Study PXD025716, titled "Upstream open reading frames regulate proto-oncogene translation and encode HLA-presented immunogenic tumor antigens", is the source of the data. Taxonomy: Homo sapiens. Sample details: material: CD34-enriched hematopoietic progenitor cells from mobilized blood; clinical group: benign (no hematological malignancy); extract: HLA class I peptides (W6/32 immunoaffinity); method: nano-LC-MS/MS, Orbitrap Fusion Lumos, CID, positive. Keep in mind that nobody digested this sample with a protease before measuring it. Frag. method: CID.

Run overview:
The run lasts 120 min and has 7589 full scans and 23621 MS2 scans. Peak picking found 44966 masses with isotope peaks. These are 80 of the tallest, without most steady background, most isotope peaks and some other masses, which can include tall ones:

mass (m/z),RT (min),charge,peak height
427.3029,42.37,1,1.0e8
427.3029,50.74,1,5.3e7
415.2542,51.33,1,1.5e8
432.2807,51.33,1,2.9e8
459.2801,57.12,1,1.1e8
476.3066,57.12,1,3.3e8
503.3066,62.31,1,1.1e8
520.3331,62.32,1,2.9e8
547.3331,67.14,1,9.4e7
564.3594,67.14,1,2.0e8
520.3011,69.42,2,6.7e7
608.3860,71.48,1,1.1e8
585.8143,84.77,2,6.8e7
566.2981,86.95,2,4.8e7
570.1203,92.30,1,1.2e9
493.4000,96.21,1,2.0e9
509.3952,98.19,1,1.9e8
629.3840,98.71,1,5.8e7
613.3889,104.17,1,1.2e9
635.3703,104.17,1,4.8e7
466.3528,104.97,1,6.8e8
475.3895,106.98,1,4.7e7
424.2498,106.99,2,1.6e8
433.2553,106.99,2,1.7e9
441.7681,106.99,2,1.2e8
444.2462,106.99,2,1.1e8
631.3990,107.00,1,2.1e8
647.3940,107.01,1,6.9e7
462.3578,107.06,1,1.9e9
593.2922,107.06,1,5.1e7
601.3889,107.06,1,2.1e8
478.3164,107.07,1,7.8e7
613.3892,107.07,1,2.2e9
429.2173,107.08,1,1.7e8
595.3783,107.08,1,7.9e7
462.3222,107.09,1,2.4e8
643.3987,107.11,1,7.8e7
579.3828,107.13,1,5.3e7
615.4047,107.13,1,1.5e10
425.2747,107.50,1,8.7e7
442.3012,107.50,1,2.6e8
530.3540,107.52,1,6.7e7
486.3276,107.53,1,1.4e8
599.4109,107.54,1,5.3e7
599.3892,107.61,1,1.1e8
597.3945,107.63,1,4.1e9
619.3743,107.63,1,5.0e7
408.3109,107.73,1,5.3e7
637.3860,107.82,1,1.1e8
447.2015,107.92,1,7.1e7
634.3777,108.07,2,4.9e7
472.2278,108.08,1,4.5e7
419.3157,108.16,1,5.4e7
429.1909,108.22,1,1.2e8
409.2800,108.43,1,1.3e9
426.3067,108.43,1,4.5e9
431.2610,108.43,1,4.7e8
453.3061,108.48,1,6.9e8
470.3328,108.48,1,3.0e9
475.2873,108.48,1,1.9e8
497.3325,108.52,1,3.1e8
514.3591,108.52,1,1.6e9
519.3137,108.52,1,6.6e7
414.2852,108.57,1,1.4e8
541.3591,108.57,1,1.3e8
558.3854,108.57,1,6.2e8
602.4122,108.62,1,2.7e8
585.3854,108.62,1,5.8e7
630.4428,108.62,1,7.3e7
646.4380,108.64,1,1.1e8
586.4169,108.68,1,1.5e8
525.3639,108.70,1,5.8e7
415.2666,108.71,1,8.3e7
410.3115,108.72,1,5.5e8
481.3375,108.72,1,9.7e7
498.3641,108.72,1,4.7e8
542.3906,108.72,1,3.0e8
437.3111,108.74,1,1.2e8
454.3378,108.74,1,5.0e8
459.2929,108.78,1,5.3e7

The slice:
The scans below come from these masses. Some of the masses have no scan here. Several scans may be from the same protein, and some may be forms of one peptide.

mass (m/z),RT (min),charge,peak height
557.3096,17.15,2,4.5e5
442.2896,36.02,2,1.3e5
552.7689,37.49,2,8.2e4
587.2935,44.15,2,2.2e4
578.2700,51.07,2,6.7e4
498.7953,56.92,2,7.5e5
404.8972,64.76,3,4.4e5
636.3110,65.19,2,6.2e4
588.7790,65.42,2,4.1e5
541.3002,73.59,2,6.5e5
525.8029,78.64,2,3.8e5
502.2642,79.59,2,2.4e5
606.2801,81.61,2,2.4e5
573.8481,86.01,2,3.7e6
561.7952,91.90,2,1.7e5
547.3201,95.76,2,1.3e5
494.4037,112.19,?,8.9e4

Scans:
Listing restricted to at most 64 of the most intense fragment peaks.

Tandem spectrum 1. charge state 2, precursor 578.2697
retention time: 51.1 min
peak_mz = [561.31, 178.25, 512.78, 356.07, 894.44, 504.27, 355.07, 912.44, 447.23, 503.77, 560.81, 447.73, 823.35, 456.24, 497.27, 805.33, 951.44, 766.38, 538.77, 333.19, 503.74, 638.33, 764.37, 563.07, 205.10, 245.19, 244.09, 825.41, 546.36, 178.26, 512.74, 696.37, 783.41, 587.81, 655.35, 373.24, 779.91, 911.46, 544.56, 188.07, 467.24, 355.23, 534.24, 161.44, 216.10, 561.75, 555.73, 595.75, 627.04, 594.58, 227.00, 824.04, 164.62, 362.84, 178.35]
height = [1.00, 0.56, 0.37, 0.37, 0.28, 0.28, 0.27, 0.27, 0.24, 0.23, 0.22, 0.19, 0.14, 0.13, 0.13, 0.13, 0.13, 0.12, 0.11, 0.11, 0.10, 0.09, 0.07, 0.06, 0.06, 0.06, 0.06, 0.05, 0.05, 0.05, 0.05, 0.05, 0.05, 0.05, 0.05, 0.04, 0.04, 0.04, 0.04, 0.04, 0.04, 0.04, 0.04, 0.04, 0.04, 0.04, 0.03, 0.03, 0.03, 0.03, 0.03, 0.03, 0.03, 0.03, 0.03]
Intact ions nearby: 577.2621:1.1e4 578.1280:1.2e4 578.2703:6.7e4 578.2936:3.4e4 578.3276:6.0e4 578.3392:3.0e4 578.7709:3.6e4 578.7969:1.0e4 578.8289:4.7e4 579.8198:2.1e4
Candidate: NESEYTVKW
ID confidence: very strong
Protein: Disintegrin and metalloproteinase domain-containing protein 17 (ADAM17, P78536)
Fragment annotation: [(894.44, "y7-H2O"), (912.44, "y7"), (823.35, "b7"), (805.33, "b7-H2O"), (951.44, "b8"), (333.19, "y2"), (205.10, "y1"), (244.09, "b2"), (825.41, "y6"), (696.37, "y5"), (216.10, "a2")]

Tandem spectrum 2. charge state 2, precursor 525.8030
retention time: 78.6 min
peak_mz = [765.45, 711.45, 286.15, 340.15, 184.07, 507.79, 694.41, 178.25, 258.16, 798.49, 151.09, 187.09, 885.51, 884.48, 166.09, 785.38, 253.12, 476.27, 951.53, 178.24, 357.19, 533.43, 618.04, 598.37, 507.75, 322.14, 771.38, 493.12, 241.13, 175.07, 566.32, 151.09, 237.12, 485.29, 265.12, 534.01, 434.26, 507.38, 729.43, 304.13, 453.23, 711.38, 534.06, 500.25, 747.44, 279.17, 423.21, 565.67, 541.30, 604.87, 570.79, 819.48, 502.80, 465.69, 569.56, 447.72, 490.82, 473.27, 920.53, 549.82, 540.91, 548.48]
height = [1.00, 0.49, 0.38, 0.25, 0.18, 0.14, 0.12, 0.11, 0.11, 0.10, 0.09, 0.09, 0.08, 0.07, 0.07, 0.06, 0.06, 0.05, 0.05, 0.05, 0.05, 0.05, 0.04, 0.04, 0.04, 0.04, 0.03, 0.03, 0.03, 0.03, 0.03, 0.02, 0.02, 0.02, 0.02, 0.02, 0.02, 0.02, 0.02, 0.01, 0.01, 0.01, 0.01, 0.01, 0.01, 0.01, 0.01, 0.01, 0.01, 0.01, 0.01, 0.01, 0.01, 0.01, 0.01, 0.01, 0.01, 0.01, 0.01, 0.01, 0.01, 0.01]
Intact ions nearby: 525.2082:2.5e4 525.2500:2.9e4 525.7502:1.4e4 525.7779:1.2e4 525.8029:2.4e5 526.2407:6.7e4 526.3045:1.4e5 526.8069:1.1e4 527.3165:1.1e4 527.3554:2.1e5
Candidate: VWAKILSSF
ID confidence: very strong
Protein: ATP-dependent translocase ABCB1 (ABCB1, P08183)
Fragment annotation: [(765.45, "y7"), (711.45, "b6"), (286.15, "b2"), (340.15, "y3"), (694.41, "y6"), (258.16, "a2"), (798.49, "b7"), (885.51, "b8"), (166.09, "y1"), (253.12, "y2"), (476.27, "y8^2"), (951.53, "y8"), (357.19, "b3"), (598.37, "b5"), (322.14, "y3-H2O"), (175.07, "internal-SS"), (566.32, "y5"), (485.29, "b4"), (434.26, "b8-H2O^2"), (453.23, "y4"), (747.44, "y7-H2O")]

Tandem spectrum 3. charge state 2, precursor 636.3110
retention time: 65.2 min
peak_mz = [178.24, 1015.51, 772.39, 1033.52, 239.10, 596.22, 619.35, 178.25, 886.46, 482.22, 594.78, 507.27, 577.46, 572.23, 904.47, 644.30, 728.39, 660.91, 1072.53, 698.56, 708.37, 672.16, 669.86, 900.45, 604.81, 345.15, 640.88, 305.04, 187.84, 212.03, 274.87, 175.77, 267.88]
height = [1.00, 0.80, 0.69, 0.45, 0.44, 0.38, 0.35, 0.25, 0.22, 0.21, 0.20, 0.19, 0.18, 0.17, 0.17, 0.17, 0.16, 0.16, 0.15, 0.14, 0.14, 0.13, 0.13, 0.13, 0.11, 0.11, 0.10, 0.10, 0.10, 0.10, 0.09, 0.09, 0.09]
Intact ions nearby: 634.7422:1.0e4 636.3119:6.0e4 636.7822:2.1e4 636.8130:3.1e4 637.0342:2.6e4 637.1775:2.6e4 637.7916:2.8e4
Candidate: EELQKYLEGY
ID confidence: very strong
Protein: cGMP-dependent protein kinase 2 (PRKG2, Q13237)
Fragment annotation: [(1015.51, "b8-H2O"), (772.39, "y6"), (1033.52, "b8"), (239.10, "y2"), (886.46, "b7-H2O"), (482.22, "b4-H2O"), (507.27, "y8^2"), (904.47, "b7"), (644.30, "y5"), (1072.53, "b9-H2O"), (900.45, "y7")]

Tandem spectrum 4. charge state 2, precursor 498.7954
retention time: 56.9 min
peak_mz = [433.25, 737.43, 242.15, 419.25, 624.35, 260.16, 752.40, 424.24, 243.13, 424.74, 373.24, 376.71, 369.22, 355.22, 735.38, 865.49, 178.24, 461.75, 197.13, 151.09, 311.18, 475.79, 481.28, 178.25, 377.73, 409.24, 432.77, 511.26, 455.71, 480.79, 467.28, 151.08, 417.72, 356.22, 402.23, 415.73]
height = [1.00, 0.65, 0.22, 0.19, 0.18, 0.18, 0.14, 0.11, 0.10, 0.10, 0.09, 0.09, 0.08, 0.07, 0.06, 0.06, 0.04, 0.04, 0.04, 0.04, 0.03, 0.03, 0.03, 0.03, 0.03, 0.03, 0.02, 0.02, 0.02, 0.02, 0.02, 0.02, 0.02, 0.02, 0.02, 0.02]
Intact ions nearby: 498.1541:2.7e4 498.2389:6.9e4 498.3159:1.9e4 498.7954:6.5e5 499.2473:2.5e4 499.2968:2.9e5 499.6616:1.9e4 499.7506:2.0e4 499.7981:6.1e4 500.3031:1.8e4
Candidate: GPREALIQL
ID confidence: very strong
Protein: Zinc finger protein with KRAB and SCAN domains 8 (ZKSCAN8, Q15776)
Fragment annotation: [(433.25, "b8^2"), (737.43, "b7"), (242.15, "y2-H2O"), (624.35, "b6"), (260.16, "y2"), (424.24, "b8-H2O^2"), (243.13, "y2-NH3"), (424.74, "b8-NH3^2"), (373.24, "y3"), (369.22, "b7^2"), (865.49, "b8"), (311.18, "b3"), (511.26, "b5"), (356.22, "y3-NH3")]

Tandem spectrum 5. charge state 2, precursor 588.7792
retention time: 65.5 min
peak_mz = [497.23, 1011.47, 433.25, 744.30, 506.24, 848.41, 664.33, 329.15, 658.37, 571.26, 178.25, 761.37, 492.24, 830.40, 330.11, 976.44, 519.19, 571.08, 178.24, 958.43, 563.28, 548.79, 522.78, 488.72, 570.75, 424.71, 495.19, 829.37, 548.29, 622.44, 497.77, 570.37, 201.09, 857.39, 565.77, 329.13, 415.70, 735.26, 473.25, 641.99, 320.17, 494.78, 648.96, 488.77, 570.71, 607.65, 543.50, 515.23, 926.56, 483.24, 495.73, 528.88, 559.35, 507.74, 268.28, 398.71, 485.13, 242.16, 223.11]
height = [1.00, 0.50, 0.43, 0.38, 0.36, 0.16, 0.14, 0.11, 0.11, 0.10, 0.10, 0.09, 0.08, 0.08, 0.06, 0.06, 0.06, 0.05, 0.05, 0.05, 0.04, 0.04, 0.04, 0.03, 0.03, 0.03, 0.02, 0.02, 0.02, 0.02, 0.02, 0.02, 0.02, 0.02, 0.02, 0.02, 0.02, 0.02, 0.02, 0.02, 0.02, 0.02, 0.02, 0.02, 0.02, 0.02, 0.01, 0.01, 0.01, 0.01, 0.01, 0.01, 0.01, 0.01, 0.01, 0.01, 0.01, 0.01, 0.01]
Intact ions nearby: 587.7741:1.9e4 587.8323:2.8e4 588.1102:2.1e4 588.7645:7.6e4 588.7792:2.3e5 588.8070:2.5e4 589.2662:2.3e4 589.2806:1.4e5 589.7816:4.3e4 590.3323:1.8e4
Candidate: RYLPQCSYF
ID confidence: very strong
Protein: G1/S-specific cyclin-D2 (CCND2, P30279)
Fragment annotation: [(497.23, "b8-H2O^2"), (1011.47, "b8"), (433.25, "b3"), (744.30, "y6"), (506.24, "b8^2"), (848.41, "b7"), (329.15, "y2"), (658.37, "b5"), (761.37, "b6"), (830.40, "b7-H2O"), (519.19, "y4"), (424.71, "b7^2"), (857.39, "y7"), (329.13, "internal-PQC"), (415.70, "b7-H2O^2"), (320.17, "b2")]

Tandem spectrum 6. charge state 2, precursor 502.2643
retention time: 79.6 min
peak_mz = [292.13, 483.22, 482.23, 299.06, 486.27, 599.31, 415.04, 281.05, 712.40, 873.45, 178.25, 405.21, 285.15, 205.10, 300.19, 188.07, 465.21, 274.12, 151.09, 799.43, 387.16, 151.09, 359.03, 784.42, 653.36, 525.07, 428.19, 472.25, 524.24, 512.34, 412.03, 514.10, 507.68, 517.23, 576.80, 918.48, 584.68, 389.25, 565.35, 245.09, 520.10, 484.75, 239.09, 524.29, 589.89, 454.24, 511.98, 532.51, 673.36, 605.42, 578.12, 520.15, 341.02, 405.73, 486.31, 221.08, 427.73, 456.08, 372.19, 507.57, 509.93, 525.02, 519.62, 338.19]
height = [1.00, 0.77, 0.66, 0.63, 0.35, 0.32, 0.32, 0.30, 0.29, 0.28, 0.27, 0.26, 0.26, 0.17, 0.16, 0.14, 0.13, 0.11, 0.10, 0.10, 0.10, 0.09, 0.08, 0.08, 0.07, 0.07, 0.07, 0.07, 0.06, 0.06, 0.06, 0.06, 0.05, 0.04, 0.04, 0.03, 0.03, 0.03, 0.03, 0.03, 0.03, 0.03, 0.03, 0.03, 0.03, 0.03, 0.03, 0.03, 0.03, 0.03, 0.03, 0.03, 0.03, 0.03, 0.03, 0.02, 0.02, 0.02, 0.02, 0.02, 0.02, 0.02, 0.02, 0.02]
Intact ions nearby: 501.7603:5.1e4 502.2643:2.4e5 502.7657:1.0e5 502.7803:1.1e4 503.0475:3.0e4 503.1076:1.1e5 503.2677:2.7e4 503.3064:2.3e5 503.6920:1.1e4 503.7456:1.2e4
Candidate: SQNGIVLSW
ID confidence: very strong
Protein: Activating transcription factor 7-interacting protein 1 (ATF7IP, Q6VMQ6)
Fragment annotation: [(292.13, "y2"), (483.22, "b5-NH3"), (482.23, "b5-H2O"), (486.27, "y4-H2O"), (599.31, "b6"), (712.40, "b7"), (405.21, "y3"), (285.15, "internal-NGI"), (205.10, "y1"), (300.19, "internal-VLS"), (274.12, "y2-H2O"), (799.43, "b8"), (387.16, "b4")]

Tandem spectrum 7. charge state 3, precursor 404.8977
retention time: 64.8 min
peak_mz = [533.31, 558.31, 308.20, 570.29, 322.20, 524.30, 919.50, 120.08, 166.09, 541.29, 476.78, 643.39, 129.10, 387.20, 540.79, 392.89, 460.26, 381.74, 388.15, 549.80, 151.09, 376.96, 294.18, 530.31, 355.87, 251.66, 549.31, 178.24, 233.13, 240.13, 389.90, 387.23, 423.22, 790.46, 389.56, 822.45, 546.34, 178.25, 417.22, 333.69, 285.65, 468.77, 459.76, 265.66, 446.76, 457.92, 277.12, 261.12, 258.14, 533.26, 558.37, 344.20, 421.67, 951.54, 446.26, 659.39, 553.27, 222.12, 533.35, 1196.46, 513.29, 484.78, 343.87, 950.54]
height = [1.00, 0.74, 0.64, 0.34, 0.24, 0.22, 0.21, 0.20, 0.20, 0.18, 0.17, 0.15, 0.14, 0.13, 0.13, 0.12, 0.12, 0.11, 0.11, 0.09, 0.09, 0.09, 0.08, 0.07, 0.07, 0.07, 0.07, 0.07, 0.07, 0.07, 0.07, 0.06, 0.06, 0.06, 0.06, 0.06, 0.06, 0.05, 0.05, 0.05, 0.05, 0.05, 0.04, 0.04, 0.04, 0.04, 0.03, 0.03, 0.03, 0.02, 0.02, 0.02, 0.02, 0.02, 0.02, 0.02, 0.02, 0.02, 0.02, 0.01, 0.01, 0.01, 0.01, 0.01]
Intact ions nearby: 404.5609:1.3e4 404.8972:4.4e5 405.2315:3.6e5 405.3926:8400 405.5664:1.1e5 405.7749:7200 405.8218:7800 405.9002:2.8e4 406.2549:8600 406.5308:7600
Candidate: PYRLIFEKF
ID confidence: very strong
Protein: DNA-dependent protein kinase catalytic subunit (PRKDC, P78527)
Fragment annotation: [(558.31, "y8^2"), (570.29, "y4"), (322.20, "b5^2"), (524.30, "b8^2"), (919.50, "b7"), (120.08, "imm(F)"), (166.09, "y1"), (476.78, "y7^2"), (643.39, "b5"), (460.26, "b7^2"), (549.80, "y8-NH3^2"), (294.18, "y2"), (530.31, "b4"), (549.31, "y8-H2O^2"), (233.13, "a2"), (240.13, "internal-EK-H2O"), (423.22, "y3"), (790.46, "b6"), (546.34, "internal-YRLI"), (417.22, "b3"), (285.65, "y4^2"), (265.66, "b4^2"), (277.12, "internal-FE"), (261.12, "b2"), (258.14, "internal-EK"), (553.27, "y4-NH3")]

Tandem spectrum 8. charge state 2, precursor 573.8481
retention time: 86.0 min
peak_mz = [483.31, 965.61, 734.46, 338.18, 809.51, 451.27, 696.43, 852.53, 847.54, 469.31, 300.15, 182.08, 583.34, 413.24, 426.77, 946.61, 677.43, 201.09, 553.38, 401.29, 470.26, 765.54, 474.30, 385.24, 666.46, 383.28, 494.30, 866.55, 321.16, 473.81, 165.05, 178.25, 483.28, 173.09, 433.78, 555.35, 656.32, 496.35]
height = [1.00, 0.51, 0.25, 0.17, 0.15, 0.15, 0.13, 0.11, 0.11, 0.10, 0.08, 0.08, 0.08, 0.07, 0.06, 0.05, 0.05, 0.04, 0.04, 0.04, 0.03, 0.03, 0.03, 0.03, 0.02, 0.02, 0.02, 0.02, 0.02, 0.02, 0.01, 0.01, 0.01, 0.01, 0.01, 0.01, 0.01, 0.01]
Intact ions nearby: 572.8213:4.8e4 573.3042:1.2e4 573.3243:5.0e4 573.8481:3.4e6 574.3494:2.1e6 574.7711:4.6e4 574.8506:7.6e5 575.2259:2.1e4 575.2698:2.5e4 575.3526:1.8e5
Candidate: AEVLGLILRY
ID confidence: very strong
Protein: DNA-dependent protein kinase catalytic subunit (PRKDC, P78527)
Fragment annotation: [(483.31, "b9^2"), (965.61, "b9"), (734.46, "y6"), (338.18, "y2"), (809.51, "b8"), (451.27, "y3"), (696.43, "b7"), (847.54, "y7"), (300.15, "b3"), (182.08, "y1"), (583.34, "b6"), (413.24, "b4"), (946.61, "y8"), (677.43, "y5"), (201.09, "b2"), (470.26, "b5"), (474.30, "b9-H2O^2"), (385.24, "a4"), (383.28, "internal-ILR"), (321.16, "y2-NH3"), (473.81, "y8^2"), (173.09, "a2"), (555.35, "a6")]

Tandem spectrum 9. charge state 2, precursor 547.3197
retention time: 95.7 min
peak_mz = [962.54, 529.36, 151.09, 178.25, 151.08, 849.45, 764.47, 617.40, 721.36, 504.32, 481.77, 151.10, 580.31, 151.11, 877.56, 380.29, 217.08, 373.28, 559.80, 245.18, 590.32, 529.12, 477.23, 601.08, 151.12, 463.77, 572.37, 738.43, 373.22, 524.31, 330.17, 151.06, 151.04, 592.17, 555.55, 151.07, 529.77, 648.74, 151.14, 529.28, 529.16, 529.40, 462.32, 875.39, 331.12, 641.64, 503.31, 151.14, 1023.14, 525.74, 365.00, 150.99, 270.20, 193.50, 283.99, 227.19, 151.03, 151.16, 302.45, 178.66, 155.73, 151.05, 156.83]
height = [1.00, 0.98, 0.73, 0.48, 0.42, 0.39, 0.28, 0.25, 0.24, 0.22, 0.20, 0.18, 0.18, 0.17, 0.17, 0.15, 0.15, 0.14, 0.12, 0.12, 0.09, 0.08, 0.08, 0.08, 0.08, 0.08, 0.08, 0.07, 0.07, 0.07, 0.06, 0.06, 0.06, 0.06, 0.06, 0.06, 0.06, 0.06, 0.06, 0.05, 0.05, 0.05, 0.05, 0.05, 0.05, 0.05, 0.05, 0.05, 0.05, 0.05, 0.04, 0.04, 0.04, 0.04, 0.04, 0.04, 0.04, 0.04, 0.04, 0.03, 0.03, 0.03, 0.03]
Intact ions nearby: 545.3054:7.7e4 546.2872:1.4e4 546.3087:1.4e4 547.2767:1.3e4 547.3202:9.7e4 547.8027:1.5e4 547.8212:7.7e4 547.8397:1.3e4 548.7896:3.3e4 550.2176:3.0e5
Candidate: SELFLMKLI
ID confidence: very strong
Protein: Fascin (FSCN1, Q16658)
Fragment annotation: [(962.54, "b8"), (849.45, "b7"), (764.47, "y6"), (617.40, "y5"), (721.36, "b6"), (504.32, "y4"), (481.77, "b8^2"), (877.56, "y7"), (217.08, "b2"), (373.28, "y3"), (245.18, "y2"), (590.32, "b5"), (477.23, "b4"), (373.22, "internal-LMK"), (330.17, "b3")]

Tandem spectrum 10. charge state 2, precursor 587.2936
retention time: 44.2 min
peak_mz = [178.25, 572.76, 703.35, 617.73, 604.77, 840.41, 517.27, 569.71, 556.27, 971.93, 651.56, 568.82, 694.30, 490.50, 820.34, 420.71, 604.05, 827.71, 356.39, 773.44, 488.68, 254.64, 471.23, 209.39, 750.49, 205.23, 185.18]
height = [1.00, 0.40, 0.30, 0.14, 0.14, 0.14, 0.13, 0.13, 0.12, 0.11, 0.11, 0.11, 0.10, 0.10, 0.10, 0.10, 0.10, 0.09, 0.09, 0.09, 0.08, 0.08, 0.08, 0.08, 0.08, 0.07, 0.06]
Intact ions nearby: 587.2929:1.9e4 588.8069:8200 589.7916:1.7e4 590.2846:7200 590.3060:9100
Candidate: GYLHWVNER
ID confidence: strong
Protein: Phosphatidate phosphatase LPIN1 (LPIN1, Q14693)
Fragment annotation: [(703.35, "y5"), (840.41, "y6"), (517.27, "y4"), (420.71, "y6^2"), (471.23, "b4")]

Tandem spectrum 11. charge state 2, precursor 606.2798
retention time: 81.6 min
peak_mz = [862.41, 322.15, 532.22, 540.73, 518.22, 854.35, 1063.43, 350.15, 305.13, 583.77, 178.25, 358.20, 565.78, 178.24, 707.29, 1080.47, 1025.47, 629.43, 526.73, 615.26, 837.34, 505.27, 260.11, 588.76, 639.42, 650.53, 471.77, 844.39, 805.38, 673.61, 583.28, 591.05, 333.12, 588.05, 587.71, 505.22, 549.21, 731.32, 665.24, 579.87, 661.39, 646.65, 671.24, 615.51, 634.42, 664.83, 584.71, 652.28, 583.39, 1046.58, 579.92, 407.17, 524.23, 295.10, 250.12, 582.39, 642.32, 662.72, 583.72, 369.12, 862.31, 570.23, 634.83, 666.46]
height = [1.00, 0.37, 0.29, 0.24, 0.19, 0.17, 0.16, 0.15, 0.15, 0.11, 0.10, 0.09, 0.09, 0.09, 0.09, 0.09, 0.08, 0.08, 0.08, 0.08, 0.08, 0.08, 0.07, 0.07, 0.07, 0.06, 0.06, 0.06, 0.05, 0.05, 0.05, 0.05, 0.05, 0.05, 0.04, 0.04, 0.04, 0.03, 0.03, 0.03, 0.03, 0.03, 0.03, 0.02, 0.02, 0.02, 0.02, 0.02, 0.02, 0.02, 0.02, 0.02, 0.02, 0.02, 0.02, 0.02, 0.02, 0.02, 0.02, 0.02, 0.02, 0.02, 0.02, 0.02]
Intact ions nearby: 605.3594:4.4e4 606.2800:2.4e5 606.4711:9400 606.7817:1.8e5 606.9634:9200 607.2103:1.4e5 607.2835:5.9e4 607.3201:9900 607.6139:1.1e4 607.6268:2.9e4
Candidate: WYGYHFPEL
ID confidence: very strong
Protein: Nucleolar protein 56 (NOP56, O00567)
Fragment annotation: [(862.41, "y7"), (322.15, "a2"), (540.73, "b8^2"), (854.35, "b6"), (350.15, "b2"), (358.20, "y3"), (707.29, "b5"), (1080.47, "b8"), (1025.47, "y8"), (505.27, "y4"), (844.39, "y7-H2O"), (805.38, "y6"), (505.22, "internal-GYHF"), (407.17, "b3"), (642.32, "y5"), (570.23, "b4")]

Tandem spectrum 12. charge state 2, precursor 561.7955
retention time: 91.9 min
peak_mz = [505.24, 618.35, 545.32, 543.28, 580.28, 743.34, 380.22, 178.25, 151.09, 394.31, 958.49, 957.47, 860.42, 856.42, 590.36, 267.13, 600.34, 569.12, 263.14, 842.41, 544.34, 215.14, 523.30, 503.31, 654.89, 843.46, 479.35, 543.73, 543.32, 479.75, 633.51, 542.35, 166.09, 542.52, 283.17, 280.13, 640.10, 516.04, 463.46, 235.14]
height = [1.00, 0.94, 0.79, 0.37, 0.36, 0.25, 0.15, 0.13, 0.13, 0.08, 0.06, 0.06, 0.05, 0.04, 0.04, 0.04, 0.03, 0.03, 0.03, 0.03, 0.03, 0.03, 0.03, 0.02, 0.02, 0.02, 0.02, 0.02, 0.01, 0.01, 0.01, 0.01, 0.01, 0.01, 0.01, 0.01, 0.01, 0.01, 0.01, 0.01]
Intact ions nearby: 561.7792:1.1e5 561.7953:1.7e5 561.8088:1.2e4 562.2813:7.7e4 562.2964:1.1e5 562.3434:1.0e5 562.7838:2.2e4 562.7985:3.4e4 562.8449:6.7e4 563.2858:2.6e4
Candidate: IYLDLPQNF
ID confidence: strong
Protein: E3 ubiquitin-protein ligase RNF14 (RNF14, Q9UBS8)
Fragment annotation: [(505.24, "y4"), (618.35, "b5"), (590.36, "a5"), (600.34, "b5-H2O"), (843.46, "b7"), (166.09, "y1"), (280.13, "y2")]
Looks chimeric with: VYPGYYLTF, 2+, precursor 561.78. Ions: b2 263.14, y2 267.13, y3 380.22, y4 543.28, b5 580.28, b6 743.34, b7 856.42, y7 860.42, b8 957.47

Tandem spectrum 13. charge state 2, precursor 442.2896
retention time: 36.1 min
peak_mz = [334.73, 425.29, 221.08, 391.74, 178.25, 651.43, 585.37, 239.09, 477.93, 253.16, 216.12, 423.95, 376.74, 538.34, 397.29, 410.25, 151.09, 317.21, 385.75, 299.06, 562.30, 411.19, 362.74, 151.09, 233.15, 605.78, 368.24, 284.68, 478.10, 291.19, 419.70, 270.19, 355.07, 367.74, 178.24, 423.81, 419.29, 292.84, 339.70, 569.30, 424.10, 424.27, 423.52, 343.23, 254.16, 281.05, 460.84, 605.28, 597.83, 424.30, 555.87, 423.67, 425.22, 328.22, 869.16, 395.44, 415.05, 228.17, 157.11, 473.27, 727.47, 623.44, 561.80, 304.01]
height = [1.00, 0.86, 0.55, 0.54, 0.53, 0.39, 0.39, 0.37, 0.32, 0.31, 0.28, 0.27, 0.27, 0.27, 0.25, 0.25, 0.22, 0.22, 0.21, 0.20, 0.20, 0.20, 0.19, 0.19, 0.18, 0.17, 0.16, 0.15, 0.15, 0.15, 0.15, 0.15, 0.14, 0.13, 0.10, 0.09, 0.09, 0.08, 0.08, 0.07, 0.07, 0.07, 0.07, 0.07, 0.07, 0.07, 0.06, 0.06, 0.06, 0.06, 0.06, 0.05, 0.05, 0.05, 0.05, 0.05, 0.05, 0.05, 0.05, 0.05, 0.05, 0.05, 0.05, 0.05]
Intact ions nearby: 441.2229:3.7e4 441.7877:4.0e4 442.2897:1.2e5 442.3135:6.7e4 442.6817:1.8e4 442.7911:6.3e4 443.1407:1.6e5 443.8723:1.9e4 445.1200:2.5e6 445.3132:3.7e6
Candidate: RPGVKLTL
ID confidence: strong
Protein: Non-selective voltage-gated ion channel VDAC2 (VDAC2, P45880) (or a close relative)
Fragment annotation: [(651.43, "b6"), (376.74, "b7^2"), (538.34, "b5"), (410.25, "b4"), (317.21, "b6-H2O^2"), (233.15, "y2"), (367.74, "b7-H2O^2"), (254.16, "b2"), (328.22, "y3-H2O"), (727.47, "y7"), (623.44, "a6")]

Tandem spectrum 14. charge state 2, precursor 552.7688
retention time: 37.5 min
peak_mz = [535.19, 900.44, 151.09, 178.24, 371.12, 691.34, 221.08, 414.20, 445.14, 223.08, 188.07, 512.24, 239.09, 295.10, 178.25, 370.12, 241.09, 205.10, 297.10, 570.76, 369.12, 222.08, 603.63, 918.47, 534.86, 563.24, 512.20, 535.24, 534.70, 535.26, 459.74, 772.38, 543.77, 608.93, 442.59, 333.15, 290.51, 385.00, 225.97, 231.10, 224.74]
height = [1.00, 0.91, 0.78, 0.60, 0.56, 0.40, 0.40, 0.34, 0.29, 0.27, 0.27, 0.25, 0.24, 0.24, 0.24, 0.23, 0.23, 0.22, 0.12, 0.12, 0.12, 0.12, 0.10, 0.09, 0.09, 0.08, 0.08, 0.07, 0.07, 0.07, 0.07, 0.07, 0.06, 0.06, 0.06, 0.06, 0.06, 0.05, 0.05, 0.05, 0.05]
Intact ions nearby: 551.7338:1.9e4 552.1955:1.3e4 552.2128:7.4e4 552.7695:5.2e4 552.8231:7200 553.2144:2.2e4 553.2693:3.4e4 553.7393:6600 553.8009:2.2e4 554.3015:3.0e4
Candidate: GENLKTEQW
ID confidence: very strong
Protein: Mediator of RNA polymerase II transcription subunit 25 (MED25, Q71SY5)
Fragment annotation: [(900.44, "b8"), (691.34, "y5"), (414.20, "b4"), (205.10, "y1"), (918.47, "y7"), (563.24, "y4"), (459.74, "y7^2"), (772.38, "b7"), (543.77, "p-H2O^2"), (333.15, "y2")]

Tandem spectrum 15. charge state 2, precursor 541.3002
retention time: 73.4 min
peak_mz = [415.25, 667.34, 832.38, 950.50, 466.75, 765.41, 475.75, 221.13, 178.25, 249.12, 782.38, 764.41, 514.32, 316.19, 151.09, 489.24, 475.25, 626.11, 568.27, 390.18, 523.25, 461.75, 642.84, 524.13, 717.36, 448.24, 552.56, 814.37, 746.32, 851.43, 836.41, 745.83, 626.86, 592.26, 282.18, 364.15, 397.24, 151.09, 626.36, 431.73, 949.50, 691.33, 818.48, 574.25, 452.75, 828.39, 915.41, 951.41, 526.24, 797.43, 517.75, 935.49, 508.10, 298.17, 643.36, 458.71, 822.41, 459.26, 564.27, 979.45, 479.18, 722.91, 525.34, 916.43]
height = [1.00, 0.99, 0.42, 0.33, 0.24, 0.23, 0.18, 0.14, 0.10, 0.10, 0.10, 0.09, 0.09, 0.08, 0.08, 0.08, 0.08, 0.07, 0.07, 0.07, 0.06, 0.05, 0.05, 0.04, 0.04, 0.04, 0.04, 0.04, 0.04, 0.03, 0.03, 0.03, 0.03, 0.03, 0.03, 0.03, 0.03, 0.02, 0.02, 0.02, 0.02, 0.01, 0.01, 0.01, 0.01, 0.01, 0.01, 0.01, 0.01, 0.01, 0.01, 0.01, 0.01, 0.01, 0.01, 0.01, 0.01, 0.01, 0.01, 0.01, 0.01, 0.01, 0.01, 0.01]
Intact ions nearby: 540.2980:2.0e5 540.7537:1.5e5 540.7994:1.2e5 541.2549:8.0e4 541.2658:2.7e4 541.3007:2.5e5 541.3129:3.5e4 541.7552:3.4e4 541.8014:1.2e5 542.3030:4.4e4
Candidate: KYFEVPSVL
ID confidence: very strong
Protein: Actin-related protein 10 (ACTR10, Q9NZ32)
Fragment annotation: [(415.25, "y4"), (667.34, "b5"), (950.50, "b8"), (466.75, "b8-H2O^2"), (475.75, "b8^2"), (514.32, "y5"), (568.27, "b4"), (851.43, "b7"), (397.24, "y4-H2O"), (935.49, "y8-H2O"), (643.36, "y6")]
Looks chimeric with: TFDDIVHSF, 2+, precursor 540.75. Ions: b2 249.12, b3 364.15, y3 390.18, b4 479.18, y4 489.24, b5 592.26, b6 691.33, y6 717.36, b7 828.39, y7 832.38, y8 979.45

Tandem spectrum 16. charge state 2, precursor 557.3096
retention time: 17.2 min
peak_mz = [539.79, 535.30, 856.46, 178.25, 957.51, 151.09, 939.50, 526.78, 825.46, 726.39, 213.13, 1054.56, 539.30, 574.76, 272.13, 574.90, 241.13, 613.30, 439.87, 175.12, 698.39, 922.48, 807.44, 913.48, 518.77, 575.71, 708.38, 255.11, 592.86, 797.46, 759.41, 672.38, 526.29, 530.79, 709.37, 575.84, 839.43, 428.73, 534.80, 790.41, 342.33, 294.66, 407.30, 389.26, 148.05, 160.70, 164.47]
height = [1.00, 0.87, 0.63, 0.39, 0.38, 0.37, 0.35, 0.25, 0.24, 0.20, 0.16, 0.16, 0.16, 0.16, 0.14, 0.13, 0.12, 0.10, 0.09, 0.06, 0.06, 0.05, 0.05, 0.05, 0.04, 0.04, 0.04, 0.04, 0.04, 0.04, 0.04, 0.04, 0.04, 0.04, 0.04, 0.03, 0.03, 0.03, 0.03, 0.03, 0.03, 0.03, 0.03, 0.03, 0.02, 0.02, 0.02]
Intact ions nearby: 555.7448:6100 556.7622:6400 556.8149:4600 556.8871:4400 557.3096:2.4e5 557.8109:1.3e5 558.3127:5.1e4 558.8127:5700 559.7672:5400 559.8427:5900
Candidate: RTPSGNLVNR
ID confidence: very strong
Protein: Multidrug resistance-associated protein 1 (ABCC1, P33527)
Fragment annotation: [(856.46, "y8"), (957.51, "y9"), (939.50, "b9"), (825.46, "b8"), (726.39, "b7"), (272.13, "y2-NH3"), (241.13, "b2-NH3"), (613.30, "b6"), (175.12, "y1"), (698.39, "a7"), (922.48, "b9-NH3"), (807.44, "b8-H2O"), (708.38, "b7-H2O"), (797.46, "a8"), (759.41, "y7"), (672.38, "y6"), (709.37, "b7-NH3"), (839.43, "y8-NH3"), (428.73, "y8^2")]

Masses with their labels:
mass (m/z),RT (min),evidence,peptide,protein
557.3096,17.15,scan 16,RTPSGNLVNR,ABCC1
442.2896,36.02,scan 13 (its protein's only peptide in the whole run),RPGVKLTL,VDAC2 (or a close relative) (rests on one peptide)
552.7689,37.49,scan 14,GENLKTEQW,MED25
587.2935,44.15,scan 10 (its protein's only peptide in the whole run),GYLHWVNER,LPIN1 (rests on one peptide)
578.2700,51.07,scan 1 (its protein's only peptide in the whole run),NESEYTVKW,ADAM17 (rests on one peptide)
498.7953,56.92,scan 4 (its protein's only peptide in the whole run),GPREALIQL,ZKSCAN8 (rests on one peptide)
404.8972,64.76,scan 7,PYRLIFEKF,PRKDC
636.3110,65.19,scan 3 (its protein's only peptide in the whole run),EELQKYLEGY,PRKG2 (rests on one peptide)
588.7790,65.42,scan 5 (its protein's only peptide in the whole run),RYLPQCSYF,CCND2 (rests on one peptide)
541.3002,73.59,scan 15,KYFEVPSVL,ACTR10
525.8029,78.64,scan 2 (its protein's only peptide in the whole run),VWAKILSSF,ABCB1 (rests on one peptide)
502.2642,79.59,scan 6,SQNGIVLSW,ATF7IP
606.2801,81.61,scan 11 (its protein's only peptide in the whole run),WYGYHFPEL,NOP56 (rests on one peptide)
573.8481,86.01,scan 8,AEVLGLILRY,PRKDC
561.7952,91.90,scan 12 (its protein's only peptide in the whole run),IYLDLPQNF,RNF14 (rests on one peptide)
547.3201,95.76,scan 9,SELFLMKLI,FSCN1
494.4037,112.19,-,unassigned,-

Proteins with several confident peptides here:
- Scans 7 and 8: 2 peptides of DNA-dependent protein kinase catalytic subunit (PRKDC, P78527). These scans cover residues 2252-2260 and 2320-2329 of its 4128 residues.